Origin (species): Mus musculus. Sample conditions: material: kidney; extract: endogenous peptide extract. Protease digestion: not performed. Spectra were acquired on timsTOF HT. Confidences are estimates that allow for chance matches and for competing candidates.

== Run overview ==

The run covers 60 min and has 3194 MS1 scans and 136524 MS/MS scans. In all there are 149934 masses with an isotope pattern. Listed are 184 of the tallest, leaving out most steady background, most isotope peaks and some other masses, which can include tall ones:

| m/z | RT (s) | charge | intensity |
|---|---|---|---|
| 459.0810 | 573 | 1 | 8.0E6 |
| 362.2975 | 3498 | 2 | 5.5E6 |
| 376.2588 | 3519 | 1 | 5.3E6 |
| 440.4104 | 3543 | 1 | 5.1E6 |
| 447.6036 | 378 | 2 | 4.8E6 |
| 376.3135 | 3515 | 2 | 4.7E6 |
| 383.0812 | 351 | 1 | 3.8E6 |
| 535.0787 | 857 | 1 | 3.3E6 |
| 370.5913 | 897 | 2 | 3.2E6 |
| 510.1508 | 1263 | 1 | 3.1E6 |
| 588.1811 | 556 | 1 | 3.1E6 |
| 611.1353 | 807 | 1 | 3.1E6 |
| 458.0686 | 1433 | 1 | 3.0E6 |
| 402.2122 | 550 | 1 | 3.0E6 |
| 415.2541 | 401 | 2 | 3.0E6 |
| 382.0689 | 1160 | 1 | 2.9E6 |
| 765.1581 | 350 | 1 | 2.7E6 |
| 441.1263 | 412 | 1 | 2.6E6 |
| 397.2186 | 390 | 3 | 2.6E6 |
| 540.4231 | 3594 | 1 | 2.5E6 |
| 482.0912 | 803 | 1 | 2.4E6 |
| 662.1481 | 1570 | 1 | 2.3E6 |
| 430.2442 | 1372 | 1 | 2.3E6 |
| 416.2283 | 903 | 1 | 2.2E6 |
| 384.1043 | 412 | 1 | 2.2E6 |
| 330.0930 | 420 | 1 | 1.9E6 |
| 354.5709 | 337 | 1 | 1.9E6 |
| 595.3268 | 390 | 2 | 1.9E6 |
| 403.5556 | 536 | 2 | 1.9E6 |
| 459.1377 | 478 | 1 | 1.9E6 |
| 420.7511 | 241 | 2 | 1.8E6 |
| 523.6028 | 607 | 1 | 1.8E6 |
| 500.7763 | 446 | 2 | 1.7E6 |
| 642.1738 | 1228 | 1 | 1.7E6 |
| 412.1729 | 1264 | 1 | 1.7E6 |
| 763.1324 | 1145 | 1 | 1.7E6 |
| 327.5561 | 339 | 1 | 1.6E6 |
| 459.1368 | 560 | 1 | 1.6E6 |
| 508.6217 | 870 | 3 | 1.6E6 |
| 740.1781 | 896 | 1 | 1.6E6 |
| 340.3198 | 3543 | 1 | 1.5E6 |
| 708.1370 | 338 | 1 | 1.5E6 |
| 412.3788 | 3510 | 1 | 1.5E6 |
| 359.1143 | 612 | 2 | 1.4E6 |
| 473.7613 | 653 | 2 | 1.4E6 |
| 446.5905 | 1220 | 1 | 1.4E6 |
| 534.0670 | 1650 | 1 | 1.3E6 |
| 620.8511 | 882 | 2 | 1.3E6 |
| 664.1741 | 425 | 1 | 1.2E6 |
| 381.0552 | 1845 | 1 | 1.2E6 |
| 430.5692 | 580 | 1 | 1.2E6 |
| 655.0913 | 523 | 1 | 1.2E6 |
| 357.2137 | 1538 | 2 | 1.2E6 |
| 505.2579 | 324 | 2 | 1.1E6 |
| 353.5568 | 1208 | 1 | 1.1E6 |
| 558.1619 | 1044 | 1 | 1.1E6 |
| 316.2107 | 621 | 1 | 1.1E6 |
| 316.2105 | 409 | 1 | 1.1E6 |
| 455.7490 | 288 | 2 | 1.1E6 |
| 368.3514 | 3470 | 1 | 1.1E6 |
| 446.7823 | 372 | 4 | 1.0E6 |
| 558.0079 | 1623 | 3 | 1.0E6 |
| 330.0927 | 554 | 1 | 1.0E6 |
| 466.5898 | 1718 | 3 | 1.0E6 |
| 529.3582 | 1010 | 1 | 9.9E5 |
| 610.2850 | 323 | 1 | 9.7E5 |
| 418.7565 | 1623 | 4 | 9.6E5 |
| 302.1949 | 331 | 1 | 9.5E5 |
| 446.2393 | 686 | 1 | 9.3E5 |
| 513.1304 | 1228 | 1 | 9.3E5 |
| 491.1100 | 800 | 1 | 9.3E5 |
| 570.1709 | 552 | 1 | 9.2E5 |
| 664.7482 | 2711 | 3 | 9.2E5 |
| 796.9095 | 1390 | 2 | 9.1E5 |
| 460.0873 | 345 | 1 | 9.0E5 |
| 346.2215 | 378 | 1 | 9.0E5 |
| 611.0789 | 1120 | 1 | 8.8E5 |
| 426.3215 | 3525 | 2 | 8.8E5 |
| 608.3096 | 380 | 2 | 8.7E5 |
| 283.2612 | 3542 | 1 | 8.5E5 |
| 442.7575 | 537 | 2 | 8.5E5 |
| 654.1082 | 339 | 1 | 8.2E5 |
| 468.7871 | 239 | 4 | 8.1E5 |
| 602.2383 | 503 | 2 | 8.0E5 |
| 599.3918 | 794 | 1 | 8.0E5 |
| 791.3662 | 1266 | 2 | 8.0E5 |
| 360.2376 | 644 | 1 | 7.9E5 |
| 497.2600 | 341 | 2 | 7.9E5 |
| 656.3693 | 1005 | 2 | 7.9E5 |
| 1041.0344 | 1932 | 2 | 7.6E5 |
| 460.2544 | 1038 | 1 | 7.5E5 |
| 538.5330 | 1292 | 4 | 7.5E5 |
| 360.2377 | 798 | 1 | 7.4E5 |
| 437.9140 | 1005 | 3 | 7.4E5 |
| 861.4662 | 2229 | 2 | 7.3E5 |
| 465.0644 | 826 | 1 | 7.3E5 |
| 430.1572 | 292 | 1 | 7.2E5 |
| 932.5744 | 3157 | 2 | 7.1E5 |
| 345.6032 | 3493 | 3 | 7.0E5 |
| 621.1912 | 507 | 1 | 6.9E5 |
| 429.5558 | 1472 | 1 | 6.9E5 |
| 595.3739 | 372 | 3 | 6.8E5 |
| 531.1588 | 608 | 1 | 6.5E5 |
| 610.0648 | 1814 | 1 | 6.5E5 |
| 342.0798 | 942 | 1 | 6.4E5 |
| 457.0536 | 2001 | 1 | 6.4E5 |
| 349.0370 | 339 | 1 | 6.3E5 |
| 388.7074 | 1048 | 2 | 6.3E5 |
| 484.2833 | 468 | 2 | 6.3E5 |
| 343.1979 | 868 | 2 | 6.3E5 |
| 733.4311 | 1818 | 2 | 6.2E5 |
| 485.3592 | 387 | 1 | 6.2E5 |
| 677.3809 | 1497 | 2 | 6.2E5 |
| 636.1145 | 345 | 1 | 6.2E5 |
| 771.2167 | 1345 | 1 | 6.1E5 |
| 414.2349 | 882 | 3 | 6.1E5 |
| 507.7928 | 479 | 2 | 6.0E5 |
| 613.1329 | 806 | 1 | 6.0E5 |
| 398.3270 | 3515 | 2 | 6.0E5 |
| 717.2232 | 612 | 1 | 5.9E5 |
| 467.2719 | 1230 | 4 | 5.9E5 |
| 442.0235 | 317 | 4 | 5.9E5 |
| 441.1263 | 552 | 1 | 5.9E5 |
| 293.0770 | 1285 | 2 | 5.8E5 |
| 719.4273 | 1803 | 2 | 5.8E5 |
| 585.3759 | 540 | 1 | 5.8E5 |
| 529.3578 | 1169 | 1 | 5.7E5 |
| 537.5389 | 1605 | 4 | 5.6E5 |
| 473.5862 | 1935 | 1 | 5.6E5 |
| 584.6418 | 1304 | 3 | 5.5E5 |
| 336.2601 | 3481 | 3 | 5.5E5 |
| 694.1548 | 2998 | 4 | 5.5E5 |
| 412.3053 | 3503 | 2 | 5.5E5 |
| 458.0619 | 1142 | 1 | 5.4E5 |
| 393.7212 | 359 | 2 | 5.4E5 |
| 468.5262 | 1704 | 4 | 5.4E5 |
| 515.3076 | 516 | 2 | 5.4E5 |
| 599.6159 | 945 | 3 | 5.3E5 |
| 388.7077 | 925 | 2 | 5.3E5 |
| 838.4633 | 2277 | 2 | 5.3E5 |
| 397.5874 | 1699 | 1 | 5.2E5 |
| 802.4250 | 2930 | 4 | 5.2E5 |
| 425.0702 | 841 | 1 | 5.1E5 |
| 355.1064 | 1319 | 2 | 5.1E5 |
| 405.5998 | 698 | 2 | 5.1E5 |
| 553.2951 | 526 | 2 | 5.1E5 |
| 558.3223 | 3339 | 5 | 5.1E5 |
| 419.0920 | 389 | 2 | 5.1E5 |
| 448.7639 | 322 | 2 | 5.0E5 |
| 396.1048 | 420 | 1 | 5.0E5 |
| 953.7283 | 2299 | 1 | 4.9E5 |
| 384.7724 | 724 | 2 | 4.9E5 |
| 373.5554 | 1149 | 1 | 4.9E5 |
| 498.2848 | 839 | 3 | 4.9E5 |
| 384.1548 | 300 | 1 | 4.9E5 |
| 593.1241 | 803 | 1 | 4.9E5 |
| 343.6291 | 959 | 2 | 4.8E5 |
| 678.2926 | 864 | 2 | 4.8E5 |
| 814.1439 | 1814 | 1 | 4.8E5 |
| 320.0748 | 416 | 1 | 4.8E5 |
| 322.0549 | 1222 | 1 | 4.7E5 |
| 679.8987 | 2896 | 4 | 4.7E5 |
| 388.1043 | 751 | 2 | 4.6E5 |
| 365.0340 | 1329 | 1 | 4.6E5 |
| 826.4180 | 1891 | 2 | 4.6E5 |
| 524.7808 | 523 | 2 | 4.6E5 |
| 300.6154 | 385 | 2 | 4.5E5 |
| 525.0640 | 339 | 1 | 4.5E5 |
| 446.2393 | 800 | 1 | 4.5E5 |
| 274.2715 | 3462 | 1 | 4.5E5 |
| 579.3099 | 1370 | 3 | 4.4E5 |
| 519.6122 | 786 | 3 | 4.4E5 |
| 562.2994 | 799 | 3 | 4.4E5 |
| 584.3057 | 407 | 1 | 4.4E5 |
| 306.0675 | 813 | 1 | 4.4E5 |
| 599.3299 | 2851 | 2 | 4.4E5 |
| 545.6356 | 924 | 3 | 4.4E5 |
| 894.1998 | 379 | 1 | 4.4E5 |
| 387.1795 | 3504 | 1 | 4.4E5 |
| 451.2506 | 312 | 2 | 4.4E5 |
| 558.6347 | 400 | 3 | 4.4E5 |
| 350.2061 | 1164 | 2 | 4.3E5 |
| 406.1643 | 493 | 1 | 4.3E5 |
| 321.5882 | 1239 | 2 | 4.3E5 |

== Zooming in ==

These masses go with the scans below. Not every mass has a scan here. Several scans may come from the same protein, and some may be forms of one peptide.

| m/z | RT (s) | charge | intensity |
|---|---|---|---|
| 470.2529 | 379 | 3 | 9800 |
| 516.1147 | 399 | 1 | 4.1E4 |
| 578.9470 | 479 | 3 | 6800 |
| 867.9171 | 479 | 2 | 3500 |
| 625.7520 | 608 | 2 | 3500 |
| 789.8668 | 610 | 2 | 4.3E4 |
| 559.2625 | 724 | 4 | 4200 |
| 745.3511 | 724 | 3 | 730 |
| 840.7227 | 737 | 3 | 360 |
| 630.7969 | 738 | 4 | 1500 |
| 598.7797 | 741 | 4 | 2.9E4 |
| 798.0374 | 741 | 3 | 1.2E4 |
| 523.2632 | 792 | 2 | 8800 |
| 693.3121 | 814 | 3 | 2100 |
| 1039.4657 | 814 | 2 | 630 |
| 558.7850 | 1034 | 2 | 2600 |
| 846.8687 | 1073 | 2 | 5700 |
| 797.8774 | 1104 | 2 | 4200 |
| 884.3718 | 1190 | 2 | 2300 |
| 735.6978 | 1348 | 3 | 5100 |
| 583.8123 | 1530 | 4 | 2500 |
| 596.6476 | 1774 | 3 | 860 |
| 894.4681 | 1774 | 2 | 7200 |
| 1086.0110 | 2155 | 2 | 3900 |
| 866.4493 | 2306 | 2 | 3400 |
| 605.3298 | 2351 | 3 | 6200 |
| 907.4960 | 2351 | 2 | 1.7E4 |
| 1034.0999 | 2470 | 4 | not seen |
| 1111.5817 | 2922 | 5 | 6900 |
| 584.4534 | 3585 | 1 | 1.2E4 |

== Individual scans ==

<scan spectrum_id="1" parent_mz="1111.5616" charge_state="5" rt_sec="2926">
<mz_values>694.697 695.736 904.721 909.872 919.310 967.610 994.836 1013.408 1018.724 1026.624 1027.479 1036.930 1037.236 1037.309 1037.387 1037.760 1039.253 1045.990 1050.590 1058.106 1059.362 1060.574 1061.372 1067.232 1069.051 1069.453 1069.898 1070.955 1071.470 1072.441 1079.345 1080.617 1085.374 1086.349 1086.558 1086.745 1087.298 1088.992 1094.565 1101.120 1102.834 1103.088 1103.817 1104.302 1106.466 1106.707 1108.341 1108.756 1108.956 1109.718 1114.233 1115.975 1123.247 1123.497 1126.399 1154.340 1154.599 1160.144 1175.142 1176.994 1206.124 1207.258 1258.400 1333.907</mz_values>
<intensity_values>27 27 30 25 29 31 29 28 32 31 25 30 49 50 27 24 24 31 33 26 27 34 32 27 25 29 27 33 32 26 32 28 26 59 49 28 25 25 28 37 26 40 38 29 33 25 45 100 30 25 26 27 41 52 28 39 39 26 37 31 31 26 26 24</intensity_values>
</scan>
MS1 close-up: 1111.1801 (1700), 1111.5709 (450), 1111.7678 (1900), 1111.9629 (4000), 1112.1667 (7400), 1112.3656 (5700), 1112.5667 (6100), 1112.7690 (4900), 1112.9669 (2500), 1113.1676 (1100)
What it could be: unknown

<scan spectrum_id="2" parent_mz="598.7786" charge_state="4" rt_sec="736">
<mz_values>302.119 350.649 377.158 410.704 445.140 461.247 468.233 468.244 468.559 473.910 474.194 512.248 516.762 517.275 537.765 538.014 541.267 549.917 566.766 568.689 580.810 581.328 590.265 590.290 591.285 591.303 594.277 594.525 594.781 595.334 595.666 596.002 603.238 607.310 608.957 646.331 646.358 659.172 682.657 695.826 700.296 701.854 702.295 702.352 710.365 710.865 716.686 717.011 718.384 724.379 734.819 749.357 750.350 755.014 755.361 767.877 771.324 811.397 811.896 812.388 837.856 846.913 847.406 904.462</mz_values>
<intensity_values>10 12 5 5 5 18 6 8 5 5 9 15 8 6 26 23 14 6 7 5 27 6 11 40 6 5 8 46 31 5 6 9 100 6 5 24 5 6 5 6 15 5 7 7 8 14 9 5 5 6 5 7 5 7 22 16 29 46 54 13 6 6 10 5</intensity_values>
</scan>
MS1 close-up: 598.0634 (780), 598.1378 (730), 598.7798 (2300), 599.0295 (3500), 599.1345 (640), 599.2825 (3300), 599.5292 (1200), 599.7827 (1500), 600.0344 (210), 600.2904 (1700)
What it could be:
- (+42.01)-SDSRDPASDQMKQWKEQRAS | 99%
From: Catalase (Cat, P24270)
Marked peaks: 302.12 = b5(2+), 350.65 = b6(2+), 377.16 = b7-H2O(2+), 461.25 = y4, 473.91 = y11(3+), 474.19 = int. DSRD, 512.25 = y12(3+), 516.76 = y8(2+), 537.77 = y18(4+), 538.01 = y18(4+)+i, 541.27 = y13(3+), 580.81 = y9(2+), 590.29 = y5, 594.28 = p-H2O(4+), 594.53 = p-NH3(4+), 594.78 = p-NH3(4+)+i, 603.24 = b5, 646.33 = y10(2+), 700.30 = b6, 701.85 = y11-NH3(2+), 702.35 = y11-NH3(2+)+i, 710.37 = y11(2+), 716.69 = y18(3+), 718.38 = y6, 755.01 = y19(3+), 767.88 = y12(2+), 771.32 = b7, 811.40 = y13(2+), 811.90 = y13(2+)+i, 837.86 = b14(2+), 846.91 = y14(2+), 904.46 = y7

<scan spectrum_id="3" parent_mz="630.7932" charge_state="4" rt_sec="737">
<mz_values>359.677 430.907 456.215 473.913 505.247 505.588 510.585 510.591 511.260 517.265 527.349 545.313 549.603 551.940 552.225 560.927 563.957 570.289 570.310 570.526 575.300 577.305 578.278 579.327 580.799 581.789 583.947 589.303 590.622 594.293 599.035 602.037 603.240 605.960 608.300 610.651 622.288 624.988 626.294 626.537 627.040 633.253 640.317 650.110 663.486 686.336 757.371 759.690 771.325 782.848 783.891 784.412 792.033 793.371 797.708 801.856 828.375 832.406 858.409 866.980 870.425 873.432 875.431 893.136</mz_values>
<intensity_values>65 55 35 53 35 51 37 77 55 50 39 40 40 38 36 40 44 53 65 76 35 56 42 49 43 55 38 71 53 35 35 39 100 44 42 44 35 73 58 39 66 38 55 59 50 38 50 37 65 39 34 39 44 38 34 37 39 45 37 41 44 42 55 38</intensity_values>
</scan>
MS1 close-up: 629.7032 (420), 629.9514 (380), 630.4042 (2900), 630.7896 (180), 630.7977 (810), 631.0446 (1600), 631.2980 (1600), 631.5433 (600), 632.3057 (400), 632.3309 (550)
Relative to scan 2, this peptide measures about 128.06 Da heavier. The peaks in common include scan 2's b5 and b7. Shifted by that mass, divided by the ion's charge: that scan's y4 to 589.30 (y5 here), y8(2+) to 580.80 (y9(2+) here), y13(2+) to 875.43 (y14(2+) here), y13(3+) to 583.95 (y14(3+) here), y19(3+) to 797.71 (y20(3+) here).
What it could be:
- (+42.01)-SDSRDPASDQMKQWKEQRASQ | 90%
From: Catalase (Cat, P24270)
Marked peaks: 359.68 = y6(2+), 473.91 = y11(3+), 580.80 = y9(2+), 583.95 = y14(3+), 589.30 = y5, 603.24 = b5, 626.29 = p-H2O(4+), 626.54 = p-NH3(4+), 771.33 = b7, 792.03 = b20(3+), 797.71 = y20(3+), 875.43 = y14(2+)

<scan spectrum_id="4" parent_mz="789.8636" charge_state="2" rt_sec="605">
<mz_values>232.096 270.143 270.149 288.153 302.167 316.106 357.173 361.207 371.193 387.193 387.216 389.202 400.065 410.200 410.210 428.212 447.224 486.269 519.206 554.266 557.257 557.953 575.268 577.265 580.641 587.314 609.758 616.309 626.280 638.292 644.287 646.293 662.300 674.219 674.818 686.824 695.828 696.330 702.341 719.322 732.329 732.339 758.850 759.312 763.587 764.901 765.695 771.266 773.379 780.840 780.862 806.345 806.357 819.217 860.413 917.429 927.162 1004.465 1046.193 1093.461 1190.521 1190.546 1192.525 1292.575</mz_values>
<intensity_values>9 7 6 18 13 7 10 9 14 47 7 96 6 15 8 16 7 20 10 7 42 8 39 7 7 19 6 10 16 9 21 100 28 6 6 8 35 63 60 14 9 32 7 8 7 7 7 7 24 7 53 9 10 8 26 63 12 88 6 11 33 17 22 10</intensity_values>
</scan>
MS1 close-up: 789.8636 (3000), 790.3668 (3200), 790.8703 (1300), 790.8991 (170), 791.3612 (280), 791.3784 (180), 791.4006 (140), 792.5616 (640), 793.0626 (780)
What it could be:
- STVTGESGSADTVRDP | 99%
From: Catalase (Cat, P24270)
Marked peaks: 270.14 = b3-H2O, 288.15 = b3, 361.21 = a4, 371.19 = b4-H2O, 387.19 = y3, 389.20 = b4, 428.21 = b5-H2O, 486.27 = y4, 557.26 = b6-H2O, 575.27 = b6, 587.31 = y5, 644.29 = b7-H2O, 646.29 = y13(2+), 662.30 = b7, 674.82 = b14(2+), 686.82 = y14-H2O(2+), 695.83 = y14(2+), 702.34 = y6, 719.32 = b8, 732.33 = b15(2+), 773.38 = y7, 780.86 = p-H2O(2+), 806.36 = b9, 860.41 = y8, 917.43 = y9, 1004.47 = y10, 1093.46 = b12, 1190.52 = y12, 1192.53 = b13

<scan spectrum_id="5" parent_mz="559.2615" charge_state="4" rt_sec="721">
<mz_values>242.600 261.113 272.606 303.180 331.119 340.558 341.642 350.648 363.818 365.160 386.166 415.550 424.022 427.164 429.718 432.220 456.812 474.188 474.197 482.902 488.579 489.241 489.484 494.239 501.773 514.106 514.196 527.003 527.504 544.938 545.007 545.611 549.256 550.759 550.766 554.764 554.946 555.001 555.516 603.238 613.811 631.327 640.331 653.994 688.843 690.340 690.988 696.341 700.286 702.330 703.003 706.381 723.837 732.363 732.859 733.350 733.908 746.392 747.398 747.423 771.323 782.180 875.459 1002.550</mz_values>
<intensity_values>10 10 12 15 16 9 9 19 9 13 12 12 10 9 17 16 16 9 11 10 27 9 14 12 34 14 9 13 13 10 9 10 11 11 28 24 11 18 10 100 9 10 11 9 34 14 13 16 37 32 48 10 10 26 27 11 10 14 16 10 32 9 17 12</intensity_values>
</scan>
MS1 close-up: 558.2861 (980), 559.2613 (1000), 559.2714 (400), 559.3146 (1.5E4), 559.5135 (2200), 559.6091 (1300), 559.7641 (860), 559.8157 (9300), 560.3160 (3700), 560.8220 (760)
Relative to scan 2, this peptide measures about 158.07 Da lighter. Shared peaks include that scan's b5, b6, b6(2+) and b7. Moved by the same mass, divided by the ion's charge: that scan's y4 to 303.18 (y2 here), y5 to 432.22 (y3 here), y7 to 746.39 (y5 here), y9(2+) to 501.77 (y7(2+) here), y11(2+) to 631.33 (y9(2+) here).
What it could be:
- (+42.01)-SDSRDPASDQMKQWKEQR | 99%
From: Catalase (Cat, P24270)
Marked peaks: 303.18 = y2, 341.64 = b6-H2O(2+), 350.65 = b6(2+), 386.17 = b7(2+), 432.22 = y3, 474.20 = int. DSRD, 488.58 = y11(3+), 501.77 = y7(2+), 527.00 = y17(4+), 554.76 = p-H2O(4+), 555.00 = p-NH3(4+), 603.24 = b5, 631.33 = y9(2+), 688.84 = y10(2+), 700.29 = b6, 702.33 = y17(3+), 723.84 = y11-NH3(2+), 732.36 = y11(2+), 732.86 = y11(2+)+i, 746.39 = y5, 771.32 = b7, 1002.55 = y7

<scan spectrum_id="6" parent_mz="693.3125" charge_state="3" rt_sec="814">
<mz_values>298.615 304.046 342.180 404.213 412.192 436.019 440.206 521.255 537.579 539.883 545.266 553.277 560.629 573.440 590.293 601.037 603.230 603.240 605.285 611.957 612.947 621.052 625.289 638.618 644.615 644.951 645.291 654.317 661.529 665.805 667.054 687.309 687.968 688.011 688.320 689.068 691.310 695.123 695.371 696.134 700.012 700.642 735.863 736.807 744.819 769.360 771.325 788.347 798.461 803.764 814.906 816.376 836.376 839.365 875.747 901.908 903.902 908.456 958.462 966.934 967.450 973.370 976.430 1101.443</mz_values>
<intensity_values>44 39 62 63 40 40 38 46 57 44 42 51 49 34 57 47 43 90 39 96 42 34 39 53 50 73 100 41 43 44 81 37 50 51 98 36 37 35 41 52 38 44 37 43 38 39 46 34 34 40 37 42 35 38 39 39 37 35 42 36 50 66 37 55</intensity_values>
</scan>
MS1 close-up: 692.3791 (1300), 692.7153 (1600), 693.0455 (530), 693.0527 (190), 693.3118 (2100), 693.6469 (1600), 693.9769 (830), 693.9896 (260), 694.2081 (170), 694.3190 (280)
Against scan 5, this peptide measures about 156.10 Da lighter. Shared peaks include that scan's b5 and b7. Moved by the same mass, divided by the ion's charge: that scan's y5 to 590.29 (y4 here), y9(2+) to 553.28 (y8(2+) here).
What it could be:
- (+42.01)-SDSRDPASDQMKQWKEQ | 90%
From: Catalase (Cat, P24270)
Marked peaks: 404.21 = y3, 553.28 = y8(2+), 590.29 = y4, 603.24 = b5, 611.96 = y15(3+), 687.31 = p-H2O(3+), 744.82 = b13(2+), 771.33 = b7, 901.91 = b15(2+), 1101.44 = b10

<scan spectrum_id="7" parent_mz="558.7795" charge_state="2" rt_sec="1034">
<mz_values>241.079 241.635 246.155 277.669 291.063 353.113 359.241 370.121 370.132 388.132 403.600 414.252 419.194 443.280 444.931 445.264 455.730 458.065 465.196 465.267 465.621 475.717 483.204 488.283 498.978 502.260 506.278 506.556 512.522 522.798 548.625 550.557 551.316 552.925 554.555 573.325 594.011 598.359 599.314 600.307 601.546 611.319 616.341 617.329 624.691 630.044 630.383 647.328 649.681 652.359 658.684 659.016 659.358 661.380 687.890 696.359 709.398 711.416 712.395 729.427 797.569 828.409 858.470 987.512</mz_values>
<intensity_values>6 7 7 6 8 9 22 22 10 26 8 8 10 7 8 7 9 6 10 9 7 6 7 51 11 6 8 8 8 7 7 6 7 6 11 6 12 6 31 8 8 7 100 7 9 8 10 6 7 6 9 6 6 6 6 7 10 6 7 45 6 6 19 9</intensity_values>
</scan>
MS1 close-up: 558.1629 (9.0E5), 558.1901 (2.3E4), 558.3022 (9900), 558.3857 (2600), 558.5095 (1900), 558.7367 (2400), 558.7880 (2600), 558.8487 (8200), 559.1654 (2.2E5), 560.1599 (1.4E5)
What it could be:
- EEELQEIRA | 90%
- EEELQEAIR | 5%
More than one peptide fits the precursor and some of the fragments.
From: NADPH-dependent 3-keto-steroid reductase Hsd3b4 (Hsd3b4, Q61767) (or a close relative)
Marked peaks under the best match: 241.08 = b2-H2O, 246.16 = y2, 359.24 = y3, 370.12 = b3-H2O, 388.13 = b3, 483.20 = b4-H2O, 488.28 = y4, 599.31 = y5-NH3, 616.34 = y5, 711.42 = y6-H2O, 712.40 = y6-NH3, 729.43 = y6, 858.47 = y7, 987.51 = y8

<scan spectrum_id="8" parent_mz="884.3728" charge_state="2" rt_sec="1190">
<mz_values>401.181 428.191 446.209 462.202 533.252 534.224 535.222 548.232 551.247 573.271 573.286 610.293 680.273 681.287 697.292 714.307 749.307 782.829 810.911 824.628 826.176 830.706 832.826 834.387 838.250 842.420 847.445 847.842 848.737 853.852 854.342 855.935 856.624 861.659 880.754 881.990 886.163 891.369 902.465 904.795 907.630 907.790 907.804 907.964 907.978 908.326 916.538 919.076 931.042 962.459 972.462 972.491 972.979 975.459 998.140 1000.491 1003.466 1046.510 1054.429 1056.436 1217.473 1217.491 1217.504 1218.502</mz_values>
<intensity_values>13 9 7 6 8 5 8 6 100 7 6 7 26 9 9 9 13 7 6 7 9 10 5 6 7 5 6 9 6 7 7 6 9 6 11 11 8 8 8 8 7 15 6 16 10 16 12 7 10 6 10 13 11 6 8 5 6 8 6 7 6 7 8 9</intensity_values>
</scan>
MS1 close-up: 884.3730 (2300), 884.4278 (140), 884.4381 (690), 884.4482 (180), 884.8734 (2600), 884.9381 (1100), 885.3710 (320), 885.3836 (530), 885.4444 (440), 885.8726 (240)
What it could be:
- HDNQGGAPNYYPNSFS | 90%
From: Catalase (Cat, P24270)
Marked peaks: 551.25 = y5, 680.27 = b7, 714.31 = y6, 749.31 = b14-H2O(2+), 891.37 = b9, 1054.43 = b10, 1217.49 = b11, 1218.50 = b11+i

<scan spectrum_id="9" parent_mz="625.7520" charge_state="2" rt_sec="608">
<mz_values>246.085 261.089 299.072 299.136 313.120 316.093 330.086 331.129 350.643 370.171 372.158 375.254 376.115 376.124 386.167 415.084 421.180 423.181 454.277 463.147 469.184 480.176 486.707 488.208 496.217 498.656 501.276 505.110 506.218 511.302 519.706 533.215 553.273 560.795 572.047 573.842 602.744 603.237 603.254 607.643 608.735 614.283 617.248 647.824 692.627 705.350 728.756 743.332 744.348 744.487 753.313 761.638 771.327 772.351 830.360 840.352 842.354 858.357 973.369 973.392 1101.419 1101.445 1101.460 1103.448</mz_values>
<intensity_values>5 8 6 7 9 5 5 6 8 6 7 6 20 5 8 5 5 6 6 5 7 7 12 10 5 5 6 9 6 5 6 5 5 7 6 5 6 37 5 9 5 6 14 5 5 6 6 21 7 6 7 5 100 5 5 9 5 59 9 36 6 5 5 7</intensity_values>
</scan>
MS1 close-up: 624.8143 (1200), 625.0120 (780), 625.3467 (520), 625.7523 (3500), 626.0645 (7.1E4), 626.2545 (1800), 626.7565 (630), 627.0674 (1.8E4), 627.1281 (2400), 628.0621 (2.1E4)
Compared with scan 6, the neutral mass is about 827.43 Da lighter. Shared peaks include that scan's b5, b7 and b10.
What it could be:
- (+42.01)-SDSRDPASDQM | 99%
From: Catalase (Cat, P24270)
Marked peaks: 261.09 = y2-NH3, 376.12 = y3-NH3, 386.17 = b7(2+), 463.15 = y4-NH3, 480.18 = y4, 488.21 = b4, 603.24 = b5, 743.33 = a7, 753.31 = b7-H2O, 771.33 = b7, 830.36 = a8, 840.35 = b8-H2O, 858.36 = b8, 973.39 = b9, 1101.45 = b10, 1103.45 = y10-H2O

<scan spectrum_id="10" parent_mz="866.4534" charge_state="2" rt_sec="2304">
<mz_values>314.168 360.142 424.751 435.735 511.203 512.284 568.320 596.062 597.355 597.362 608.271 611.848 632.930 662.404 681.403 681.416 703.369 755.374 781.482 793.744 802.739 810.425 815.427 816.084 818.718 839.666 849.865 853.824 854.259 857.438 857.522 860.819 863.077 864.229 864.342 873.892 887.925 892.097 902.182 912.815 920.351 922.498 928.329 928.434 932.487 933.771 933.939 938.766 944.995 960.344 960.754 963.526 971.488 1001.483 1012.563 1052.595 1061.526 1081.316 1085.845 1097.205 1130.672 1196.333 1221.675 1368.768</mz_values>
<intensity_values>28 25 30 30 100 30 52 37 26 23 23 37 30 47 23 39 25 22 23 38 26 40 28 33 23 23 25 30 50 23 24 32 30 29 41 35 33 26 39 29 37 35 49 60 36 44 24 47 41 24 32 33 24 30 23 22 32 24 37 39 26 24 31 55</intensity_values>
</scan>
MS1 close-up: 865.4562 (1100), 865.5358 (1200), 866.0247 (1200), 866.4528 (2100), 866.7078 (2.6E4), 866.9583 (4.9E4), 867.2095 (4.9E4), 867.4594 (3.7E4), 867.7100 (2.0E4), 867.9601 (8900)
What it could be:
- GSRGPLLVQDVVFTDE | 90%
From: Catalase (Cat, P24270)
Marked peaks: 511.20 = y4, 512.28 = b10(2+), 568.32 = b6, 681.40 = b7, 857.44 = p-H2O(2+), 1368.77 = b13

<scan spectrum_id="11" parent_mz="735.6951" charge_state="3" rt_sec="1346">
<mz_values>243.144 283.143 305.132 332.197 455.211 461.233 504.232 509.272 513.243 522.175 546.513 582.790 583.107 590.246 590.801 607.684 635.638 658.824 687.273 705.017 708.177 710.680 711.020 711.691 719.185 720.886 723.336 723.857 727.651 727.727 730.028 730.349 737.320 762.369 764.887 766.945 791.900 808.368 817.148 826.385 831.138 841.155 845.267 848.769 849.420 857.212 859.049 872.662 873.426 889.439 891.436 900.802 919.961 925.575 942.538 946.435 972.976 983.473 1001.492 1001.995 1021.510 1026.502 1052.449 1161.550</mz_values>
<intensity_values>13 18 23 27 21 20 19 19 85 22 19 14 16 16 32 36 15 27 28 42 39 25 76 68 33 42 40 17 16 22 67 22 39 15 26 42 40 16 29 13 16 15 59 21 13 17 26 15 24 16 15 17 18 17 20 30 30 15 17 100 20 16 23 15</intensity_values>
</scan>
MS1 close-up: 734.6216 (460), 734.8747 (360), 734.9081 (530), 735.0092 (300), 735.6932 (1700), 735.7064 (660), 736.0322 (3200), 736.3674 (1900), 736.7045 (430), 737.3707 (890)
What it could be:
- YTGARNYAGAYKEWLEKQG | 99%
From: Thiosulfate sulfurtransferase (rhodanese)-like domain containing 1 (Tstd1, E9PY03)
Marked peaks: 332.20 = y3, 461.23 = y4, 504.23 = b10-H2O(2+), 509.27 = y8(2+), 513.24 = b10(2+), 590.80 = y9(2+), 658.82 = b12(2+), 723.34 = b13(2+), 730.03 = p-NH3(3+), 808.37 = b7-H2O, 826.39 = b7, 889.44 = y7, 1001.49 = b17(2+), 1021.51 = y18(2+)

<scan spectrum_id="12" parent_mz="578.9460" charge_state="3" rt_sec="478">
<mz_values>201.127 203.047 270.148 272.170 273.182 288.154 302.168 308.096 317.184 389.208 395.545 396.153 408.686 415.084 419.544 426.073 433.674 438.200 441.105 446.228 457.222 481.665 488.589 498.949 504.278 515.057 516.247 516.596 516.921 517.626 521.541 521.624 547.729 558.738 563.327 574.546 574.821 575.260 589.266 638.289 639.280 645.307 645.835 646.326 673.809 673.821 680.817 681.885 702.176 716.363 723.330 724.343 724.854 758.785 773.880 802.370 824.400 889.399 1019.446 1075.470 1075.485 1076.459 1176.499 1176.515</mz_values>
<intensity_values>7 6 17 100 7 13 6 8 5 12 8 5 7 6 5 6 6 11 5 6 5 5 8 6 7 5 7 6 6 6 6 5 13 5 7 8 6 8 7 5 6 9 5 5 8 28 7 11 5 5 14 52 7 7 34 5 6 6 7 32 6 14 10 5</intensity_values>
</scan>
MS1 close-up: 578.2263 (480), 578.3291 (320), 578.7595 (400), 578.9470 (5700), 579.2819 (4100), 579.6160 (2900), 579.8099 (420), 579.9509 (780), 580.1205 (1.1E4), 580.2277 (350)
Against scan 4, this peptide measures about 156.10 Da heavier. Shared peaks include scan 4's b3, b4 and b6. Moved by the same mass, divided by the ion's charge: that scan's y13(2+) to 724.34 (y14(2+) here), y14(2+) to 773.88 (y15(2+) here).
What it could be:
- STVTGESGSADTVRDPR | 90%
From: Catalase (Cat, P24270)
Marked peaks: 270.15 = b3-H2O, 272.17 = y2, 288.15 = b3, 389.21 = b4, 446.23 = b5, 575.26 = b6, 645.31 = y12(2+), 673.82 = y13(2+), 723.33 = b15-H2O(2+), 724.34 = y14(2+), 773.88 = y15(2+), 824.40 = y16(2+), 1075.47 = b12-H2O

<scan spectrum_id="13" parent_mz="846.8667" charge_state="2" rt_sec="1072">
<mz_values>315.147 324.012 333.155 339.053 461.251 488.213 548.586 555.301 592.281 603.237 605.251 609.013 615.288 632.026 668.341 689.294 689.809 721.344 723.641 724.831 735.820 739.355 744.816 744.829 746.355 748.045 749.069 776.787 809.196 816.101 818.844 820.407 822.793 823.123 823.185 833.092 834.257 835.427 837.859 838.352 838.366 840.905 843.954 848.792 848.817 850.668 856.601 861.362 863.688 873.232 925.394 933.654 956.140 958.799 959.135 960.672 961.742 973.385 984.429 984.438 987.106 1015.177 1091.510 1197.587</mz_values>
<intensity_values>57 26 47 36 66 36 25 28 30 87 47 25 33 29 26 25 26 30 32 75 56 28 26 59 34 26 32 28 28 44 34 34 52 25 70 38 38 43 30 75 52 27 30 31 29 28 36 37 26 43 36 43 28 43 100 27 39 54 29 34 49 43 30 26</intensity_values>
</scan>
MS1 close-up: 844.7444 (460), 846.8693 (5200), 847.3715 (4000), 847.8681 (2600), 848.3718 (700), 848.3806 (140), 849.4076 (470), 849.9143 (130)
Compared with scan 9, this peptide measures about 442.23 Da heavier. The peaks in common include scan 9's b4, b5 and b9.
What it could be:
- (+42.01)-SDSRDPASDQMKQW | 99%
From: Catalase (Cat, P24270)
Marked peaks: 315.15 = y2-H2O, 333.16 = y2, 461.25 = y3, 488.21 = b4, 603.24 = b5, 724.83 = y12(2+), 735.82 = b13-H2O(2+), 744.83 = b13(2+), 837.86 = p-H2O(2+), 838.35 = p-NH3(2+), 838.37 = p-H2O(2+)+i, 973.39 = b9

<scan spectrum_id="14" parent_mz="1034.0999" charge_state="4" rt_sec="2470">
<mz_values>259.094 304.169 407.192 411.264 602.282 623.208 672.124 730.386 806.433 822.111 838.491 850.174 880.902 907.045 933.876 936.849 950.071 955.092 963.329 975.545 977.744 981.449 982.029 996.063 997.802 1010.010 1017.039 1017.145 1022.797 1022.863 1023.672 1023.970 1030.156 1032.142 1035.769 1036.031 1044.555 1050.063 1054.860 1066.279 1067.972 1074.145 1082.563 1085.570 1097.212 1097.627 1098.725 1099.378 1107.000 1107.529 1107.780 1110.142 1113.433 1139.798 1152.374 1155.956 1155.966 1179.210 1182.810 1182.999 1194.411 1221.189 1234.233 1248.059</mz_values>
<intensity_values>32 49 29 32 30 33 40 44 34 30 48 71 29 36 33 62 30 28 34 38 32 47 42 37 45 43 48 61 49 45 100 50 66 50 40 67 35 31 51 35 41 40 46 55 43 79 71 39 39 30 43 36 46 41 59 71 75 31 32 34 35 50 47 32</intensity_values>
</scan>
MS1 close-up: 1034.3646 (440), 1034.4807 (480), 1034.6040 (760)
What it could be: no peptide assigned

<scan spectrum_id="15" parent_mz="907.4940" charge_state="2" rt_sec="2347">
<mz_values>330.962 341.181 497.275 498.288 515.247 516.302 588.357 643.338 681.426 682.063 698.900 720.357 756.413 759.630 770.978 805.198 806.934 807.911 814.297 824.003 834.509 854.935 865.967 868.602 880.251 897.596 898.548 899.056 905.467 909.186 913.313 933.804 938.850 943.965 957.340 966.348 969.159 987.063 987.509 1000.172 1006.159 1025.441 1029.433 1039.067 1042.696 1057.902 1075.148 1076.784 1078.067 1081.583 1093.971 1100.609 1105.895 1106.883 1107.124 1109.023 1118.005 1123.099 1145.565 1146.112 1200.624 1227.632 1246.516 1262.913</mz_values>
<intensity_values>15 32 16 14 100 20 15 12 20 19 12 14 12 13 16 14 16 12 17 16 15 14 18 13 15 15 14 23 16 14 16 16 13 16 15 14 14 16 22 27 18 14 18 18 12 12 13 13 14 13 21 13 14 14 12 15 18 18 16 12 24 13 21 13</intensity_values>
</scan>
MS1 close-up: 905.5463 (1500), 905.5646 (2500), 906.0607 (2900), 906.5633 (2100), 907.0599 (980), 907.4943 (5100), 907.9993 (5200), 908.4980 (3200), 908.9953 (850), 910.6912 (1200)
What it could be:
- (+42.01)-ANLERTFIAIKPDGVQ | 90%
From: Nucleoside diphosphate kinase (Nme1nme2, E9PZF0)
Marked peaks: 341.18 = b3, 515.25 = y5, 643.34 = y6, 698.90 = b12(2+), 756.41 = y7, 987.51 = b8

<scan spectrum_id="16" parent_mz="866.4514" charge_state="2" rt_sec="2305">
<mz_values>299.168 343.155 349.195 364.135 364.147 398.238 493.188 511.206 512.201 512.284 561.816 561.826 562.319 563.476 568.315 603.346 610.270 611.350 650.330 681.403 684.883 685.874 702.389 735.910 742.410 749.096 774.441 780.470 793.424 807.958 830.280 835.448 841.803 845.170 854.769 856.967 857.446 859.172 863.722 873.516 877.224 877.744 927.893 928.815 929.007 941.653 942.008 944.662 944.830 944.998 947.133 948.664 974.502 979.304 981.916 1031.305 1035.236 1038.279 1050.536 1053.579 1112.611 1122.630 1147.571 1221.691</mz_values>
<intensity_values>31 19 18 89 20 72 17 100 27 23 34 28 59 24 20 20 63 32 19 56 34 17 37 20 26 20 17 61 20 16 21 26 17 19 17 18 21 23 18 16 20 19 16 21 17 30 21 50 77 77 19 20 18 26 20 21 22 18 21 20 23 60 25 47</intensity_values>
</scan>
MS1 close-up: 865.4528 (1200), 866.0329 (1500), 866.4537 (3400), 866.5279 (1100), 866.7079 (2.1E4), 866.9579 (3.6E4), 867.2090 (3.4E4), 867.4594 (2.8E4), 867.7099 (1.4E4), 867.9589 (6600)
The same precursor as scan 10 and at about the same time. Shared peaks include that scan's b6, b7, b10(2+) and y4.
What it could be:
- GSRGPLLVQDVVFTDE | 90%
From: Catalase (Cat, P24270)
Marked peaks: 364.14 = y3, 364.15 = int. FTD, 493.19 = y4-H2O, 511.21 = y4, 512.28 = b10(2+), 561.82 = b11(2+), 568.32 = b6, 610.27 = y5, 611.35 = b12(2+), 681.40 = b7, 684.88 = b13(2+), 780.47 = b8, 857.45 = p-H2O(2+), 1122.63 = b11, 1221.69 = b12

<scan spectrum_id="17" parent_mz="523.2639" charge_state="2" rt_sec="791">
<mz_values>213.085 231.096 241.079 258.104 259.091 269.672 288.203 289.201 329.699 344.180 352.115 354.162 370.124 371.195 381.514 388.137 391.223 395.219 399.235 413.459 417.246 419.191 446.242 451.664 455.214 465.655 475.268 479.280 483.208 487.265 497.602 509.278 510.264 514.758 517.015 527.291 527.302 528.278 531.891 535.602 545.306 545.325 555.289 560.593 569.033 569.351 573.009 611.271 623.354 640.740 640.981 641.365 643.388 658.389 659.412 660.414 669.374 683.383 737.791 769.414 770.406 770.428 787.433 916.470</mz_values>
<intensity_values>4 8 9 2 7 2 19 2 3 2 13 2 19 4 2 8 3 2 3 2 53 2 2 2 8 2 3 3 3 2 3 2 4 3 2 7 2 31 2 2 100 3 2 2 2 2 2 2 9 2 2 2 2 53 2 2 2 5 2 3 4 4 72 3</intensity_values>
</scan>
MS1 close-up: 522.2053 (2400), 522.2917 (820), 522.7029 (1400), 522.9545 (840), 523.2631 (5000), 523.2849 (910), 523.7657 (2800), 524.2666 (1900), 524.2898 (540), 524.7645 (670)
What it could be:
- EEELQEIR | 50%
- EEELQELR | 50%
I/L variants: identical fragment masses.
From: NADPH-dependent 3-keto-steroid reductase Hsd3b4 (Hsd3b4, Q61767) (or a close relative)
Marked peaks under the best match: 231.10 = a2, 241.08 = b2-H2O, 259.09 = b2, 288.20 = y2, 329.70 = y5(2+), 370.12 = b3-H2O, 371.20 = int. ELQ, 388.14 = b3, 399.24 = y3-H2O, 417.25 = y3, 483.21 = b4-H2O, 514.76 = p-NH3(2+), 527.29 = y4-H2O, 528.28 = y4-NH3, 545.31 = y4, 611.27 = b5-H2O, 641.37 = y5-NH3, 658.39 = y5, 769.41 = y6-H2O, 770.41 = y6-NH3, 787.43 = y6, 916.47 = y7

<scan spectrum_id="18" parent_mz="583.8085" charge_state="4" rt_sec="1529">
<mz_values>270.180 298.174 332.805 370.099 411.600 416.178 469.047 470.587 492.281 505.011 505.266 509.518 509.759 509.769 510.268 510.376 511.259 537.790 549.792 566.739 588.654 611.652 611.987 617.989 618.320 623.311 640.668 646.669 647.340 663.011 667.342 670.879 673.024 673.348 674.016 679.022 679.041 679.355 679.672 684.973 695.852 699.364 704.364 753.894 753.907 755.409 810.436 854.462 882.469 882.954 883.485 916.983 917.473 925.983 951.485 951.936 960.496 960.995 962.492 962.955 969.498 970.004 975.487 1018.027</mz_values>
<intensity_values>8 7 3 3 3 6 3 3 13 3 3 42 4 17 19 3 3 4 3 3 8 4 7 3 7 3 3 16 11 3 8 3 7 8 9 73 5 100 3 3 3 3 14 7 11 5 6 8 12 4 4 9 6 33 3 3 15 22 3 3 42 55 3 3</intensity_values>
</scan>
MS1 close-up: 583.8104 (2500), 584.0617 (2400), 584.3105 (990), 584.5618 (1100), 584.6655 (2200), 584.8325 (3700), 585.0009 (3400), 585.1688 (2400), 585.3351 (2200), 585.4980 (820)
What it could be:
- (+42.01)-AAIPSSGSLVATHDYYRRRLG | 99%
From: Pancreatic progenitor cell differentiation and proliferation factor (Ppdpf, Q9CR37)
Marked peaks: 270.18 = a3, 298.17 = b3, 416.18 = int. PSSGS, 492.28 = y7(2+), 509.52 = y18(4+), 509.77 = y18(4+)+i, 537.79 = y19(4+), 549.79 = y8(2+), 588.65 = y15(3+), 618.32 = y9(2+), 646.67 = y17(3+), 679.02 = y18(3+), 679.36 = y18(3+)+i, 695.85 = y11-NH3(2+), 704.36 = y11(2+), 753.89 = y12(2+), 810.44 = y13(2+), 882.47 = y15(2+), 916.98 = y16-H2O(2+), 917.47 = y16-NH3(2+), 925.98 = y16(2+), 960.50 = y17-H2O(2+), 961.00 = y17-NH3(2+), 969.50 = y17(2+), 970.00 = y17(2+)+i, 1018.03 = y18(2+)

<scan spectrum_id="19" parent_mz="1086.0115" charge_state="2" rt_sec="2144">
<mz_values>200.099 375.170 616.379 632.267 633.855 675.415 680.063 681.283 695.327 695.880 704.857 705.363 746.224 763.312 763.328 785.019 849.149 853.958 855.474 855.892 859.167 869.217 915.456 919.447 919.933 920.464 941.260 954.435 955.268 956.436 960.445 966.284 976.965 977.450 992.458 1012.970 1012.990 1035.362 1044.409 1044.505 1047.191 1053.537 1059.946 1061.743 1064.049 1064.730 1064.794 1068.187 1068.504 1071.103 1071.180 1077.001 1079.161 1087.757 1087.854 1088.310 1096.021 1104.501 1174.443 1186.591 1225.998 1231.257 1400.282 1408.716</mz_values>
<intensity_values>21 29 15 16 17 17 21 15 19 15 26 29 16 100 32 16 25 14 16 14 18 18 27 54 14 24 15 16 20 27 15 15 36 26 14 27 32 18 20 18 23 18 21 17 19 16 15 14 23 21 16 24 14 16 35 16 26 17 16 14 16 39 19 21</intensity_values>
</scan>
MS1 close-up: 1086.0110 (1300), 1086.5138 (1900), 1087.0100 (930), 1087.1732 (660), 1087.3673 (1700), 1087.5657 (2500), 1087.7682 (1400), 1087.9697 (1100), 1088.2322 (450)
What it could be:
- AFDPSNMPPGIEPSPDKMLQ | 90%
From: Catalase (Cat, P24270)
Marked peaks: 375.17 = int. DKM, 632.27 = b6, 704.86 = y13(2+), 705.36 = y13(2+)+i, 763.31 = b7, 915.46 = y8, 919.45 = y17(2+), 956.44 = b18(2+), 976.97 = y18(2+), 1012.97 = b19(2+), 1044.51 = y9, 1077.00 = p-H2O(2+), 1408.72 = y13

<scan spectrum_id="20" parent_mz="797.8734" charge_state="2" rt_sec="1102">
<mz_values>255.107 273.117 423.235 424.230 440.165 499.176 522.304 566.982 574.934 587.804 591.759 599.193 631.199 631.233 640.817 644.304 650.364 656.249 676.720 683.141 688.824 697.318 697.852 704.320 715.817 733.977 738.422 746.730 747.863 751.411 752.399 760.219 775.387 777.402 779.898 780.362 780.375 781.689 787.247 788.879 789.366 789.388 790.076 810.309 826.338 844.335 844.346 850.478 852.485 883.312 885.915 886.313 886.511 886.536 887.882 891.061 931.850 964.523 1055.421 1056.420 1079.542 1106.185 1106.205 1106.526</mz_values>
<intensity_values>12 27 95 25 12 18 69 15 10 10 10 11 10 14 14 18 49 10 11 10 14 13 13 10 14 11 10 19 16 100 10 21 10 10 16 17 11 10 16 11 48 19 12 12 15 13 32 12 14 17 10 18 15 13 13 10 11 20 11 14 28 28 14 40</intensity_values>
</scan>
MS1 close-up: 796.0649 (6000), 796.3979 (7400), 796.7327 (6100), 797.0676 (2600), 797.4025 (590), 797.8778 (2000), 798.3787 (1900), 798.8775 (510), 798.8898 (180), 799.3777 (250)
What it could be:
- NSANEDNVTQVRTF | 99%
From: Catalase (Cat, P24270)
Marked peaks: 255.11 = b3-H2O, 273.12 = b3, 423.24 = y3, 499.18 = b5-NH3, 522.30 = y4, 631.23 = b6, 650.36 = y5, 688.82 = y12-NH3(2+), 751.41 = y6, 788.88 = p-H2O(2+), 789.37 = p-NH3(2+), 789.39 = p-H2O(2+)+i, 826.34 = b8-H2O, 844.35 = b8, 850.48 = y7, 964.52 = y8, 1056.42 = b10-NH3, 1079.54 = y9

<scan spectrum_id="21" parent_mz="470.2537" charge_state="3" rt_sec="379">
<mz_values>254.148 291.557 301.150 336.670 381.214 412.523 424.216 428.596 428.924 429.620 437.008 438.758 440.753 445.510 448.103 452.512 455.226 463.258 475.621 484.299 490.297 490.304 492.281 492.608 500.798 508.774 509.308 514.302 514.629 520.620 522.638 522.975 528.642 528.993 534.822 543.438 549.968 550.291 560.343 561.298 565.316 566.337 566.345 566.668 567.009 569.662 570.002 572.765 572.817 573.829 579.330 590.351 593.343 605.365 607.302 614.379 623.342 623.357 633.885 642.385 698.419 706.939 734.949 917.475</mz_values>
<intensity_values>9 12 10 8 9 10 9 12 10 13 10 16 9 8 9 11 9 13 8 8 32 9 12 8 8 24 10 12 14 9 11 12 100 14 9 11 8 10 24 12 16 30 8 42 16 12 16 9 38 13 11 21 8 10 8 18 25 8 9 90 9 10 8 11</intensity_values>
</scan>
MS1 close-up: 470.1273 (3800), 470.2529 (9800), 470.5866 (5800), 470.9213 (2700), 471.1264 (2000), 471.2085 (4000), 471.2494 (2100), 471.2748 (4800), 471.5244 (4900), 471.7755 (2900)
What it could be:
- YTKVLNEEERK | 90%
From: Catalase (Cat, P24270)
Marked peaks: 336.67 = y5-H2O(2+), 492.28 = b4, 508.77 = y8(2+), 561.30 = y4, 572.82 = y9(2+), 605.37 = b5, 623.34 = y10(2+), 917.48 = y7

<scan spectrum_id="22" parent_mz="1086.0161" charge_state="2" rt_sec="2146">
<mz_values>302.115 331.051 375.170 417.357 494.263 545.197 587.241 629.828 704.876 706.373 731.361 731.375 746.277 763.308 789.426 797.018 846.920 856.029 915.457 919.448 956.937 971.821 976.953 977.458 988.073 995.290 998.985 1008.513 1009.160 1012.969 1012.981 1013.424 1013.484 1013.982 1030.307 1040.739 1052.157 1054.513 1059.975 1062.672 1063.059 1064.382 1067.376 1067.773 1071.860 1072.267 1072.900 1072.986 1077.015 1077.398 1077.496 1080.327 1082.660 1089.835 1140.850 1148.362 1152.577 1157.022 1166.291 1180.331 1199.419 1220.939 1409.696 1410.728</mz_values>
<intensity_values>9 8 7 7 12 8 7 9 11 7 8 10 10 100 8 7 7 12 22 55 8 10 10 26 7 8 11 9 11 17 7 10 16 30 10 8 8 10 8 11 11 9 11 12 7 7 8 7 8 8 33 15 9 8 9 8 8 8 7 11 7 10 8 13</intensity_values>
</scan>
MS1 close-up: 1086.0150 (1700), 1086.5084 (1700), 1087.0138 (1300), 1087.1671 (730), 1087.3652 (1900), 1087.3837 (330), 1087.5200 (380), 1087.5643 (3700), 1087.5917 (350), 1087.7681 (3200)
Same precursor as scan 19 and at about the same time. Shared peaks include that scan's b7, b19(2+), y8, y17(2+) and y18(2+).
What it could be:
- AFDPSNMPPGIEPSPDKMLQ | 90%
From: Catalase (Cat, P24270)
Marked peaks: 375.17 = int. DKM, 494.26 = int. PPGIE, 731.38 = y6, 746.28 = b7-NH3, 763.31 = b7, 915.46 = y8, 919.45 = y17(2+), 976.95 = y18(2+), 1012.98 = b19(2+), 1013.48 = b19(2+)+i, 1013.98 = b19(2+)+2i, 1077.02 = p-H2O(2+), 1077.50 = p-NH3(2+)

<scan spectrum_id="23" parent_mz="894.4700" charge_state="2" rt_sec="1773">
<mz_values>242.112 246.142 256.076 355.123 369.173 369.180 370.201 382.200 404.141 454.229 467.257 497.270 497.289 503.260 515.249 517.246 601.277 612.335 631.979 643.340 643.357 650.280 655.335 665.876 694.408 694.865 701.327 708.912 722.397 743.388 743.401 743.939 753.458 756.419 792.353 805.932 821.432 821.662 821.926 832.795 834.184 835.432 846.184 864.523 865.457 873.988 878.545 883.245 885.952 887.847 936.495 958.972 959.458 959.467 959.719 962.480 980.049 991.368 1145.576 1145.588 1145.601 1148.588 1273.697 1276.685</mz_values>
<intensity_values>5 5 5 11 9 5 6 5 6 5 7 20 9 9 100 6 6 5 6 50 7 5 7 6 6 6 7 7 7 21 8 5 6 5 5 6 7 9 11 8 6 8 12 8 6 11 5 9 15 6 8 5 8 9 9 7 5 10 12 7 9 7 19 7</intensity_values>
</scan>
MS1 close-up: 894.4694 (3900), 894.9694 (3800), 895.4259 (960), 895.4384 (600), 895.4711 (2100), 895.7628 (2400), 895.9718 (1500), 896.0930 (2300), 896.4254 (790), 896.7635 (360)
What it could be:
- (+42.01)-ANSERTFIAIKPDGVQ | 90%
From: Nucleoside diphosphate kinase (Nme1nme2, E9PZF0)
Marked peaks: 246.14 = y2, 369.18 = int. PDGV, 515.25 = y5, 643.34 = y6, 701.33 = b6, 743.39 = b13(2+), 756.42 = y7, 821.43 = b15(2+), 885.95 = p-NH3(2+), 1145.60 = b10, 1273.70 = b11

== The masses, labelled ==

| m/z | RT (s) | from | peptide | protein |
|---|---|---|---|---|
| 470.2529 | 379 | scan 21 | YTKVLNEEERK | Cat |
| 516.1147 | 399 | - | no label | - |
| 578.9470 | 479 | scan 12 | STVTGESGSADTVRDPR | Cat |
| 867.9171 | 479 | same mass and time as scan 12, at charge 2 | STVTGESGSADTVRDPR | Cat |
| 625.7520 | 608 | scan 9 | (+42.01)-SDSRDPASDQM | Cat |
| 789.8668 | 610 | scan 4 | STVTGESGSADTVRDP | Cat |
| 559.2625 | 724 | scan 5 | (+42.01)-SDSRDPASDQMKQWKEQR | Cat |
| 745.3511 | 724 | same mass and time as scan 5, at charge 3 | (+42.01)-SDSRDPASDQMKQWKEQR | Cat |
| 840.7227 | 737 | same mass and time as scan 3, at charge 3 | (+42.01)-SDSRDPASDQMKQWKEQRASQ | Cat |
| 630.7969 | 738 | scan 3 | (+42.01)-SDSRDPASDQMKQWKEQRASQ | Cat |
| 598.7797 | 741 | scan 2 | (+42.01)-SDSRDPASDQMKQWKEQRAS | Cat |
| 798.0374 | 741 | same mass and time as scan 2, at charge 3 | (+42.01)-SDSRDPASDQMKQWKEQRAS | Cat |
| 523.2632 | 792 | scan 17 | EEELQEIR (I or L uncertain) | Hsd3b4 (or a close relative) |
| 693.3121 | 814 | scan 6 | (+42.01)-SDSRDPASDQMKQWKEQ | Cat |
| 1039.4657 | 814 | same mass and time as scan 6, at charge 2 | (+42.01)-SDSRDPASDQMKQWKEQ | Cat |
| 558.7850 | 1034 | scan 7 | EEELQEIRA | Hsd3b4 (or a close relative) |
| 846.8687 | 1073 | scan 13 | (+42.01)-SDSRDPASDQMKQW | Cat |
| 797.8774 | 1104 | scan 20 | NSANEDNVTQVRTF | Cat |
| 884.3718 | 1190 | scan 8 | HDNQGGAPNYYPNSFS | Cat |
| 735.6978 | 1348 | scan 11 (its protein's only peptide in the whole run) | YTGARNYAGAYKEWLEKQG | Tstd1 (rests on one peptide) |
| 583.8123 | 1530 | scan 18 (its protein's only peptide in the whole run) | (+42.01)-AAIPSSGSLVATHDYYRRRLG | Ppdpf (rests on one peptide) |
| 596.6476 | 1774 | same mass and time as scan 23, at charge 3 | (+42.01)-ANSERTFIAIKPDGVQ | Nme1nme2 |
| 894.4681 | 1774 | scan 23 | (+42.01)-ANSERTFIAIKPDGVQ | Nme1nme2 |
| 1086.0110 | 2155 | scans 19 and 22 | AFDPSNMPPGIEPSPDKMLQ | Cat |
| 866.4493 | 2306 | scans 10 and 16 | GSRGPLLVQDVVFTDE | Cat |
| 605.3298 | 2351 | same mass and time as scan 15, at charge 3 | (+42.01)-ANLERTFIAIKPDGVQ | Nme1nme2 |
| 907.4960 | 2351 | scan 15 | (+42.01)-ANLERTFIAIKPDGVQ | Nme1nme2 |
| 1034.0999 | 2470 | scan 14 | no label | - |
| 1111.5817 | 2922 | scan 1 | no label | - |
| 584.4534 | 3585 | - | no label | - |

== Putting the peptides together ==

- Scans 2, 3, 4, 5, 6, 8, 9, 10, 12, 13, 16, 19, 20, 21 and 22: 13 peptides of Catalase (Cat, P24270). These scans cover residues 2-22, 45-60, 114-130, 333-352, 395-410 and 433-457 of its 527 residues.
- Scans 7 and 17: 2 peptides of NADPH-dependent 3-keto-steroid reductase Hsd3b4 (Hsd3b4, Q61767). These scans cover residues 26-34 of its 373 residues. Each could also come from a close relative.
- Scans 15 and 23: 2 peptides of Nucleoside diphosphate kinase (Nme1nme2, E9PZF0). These scans cover residues 2-17 and 117-132 of its 267 residues.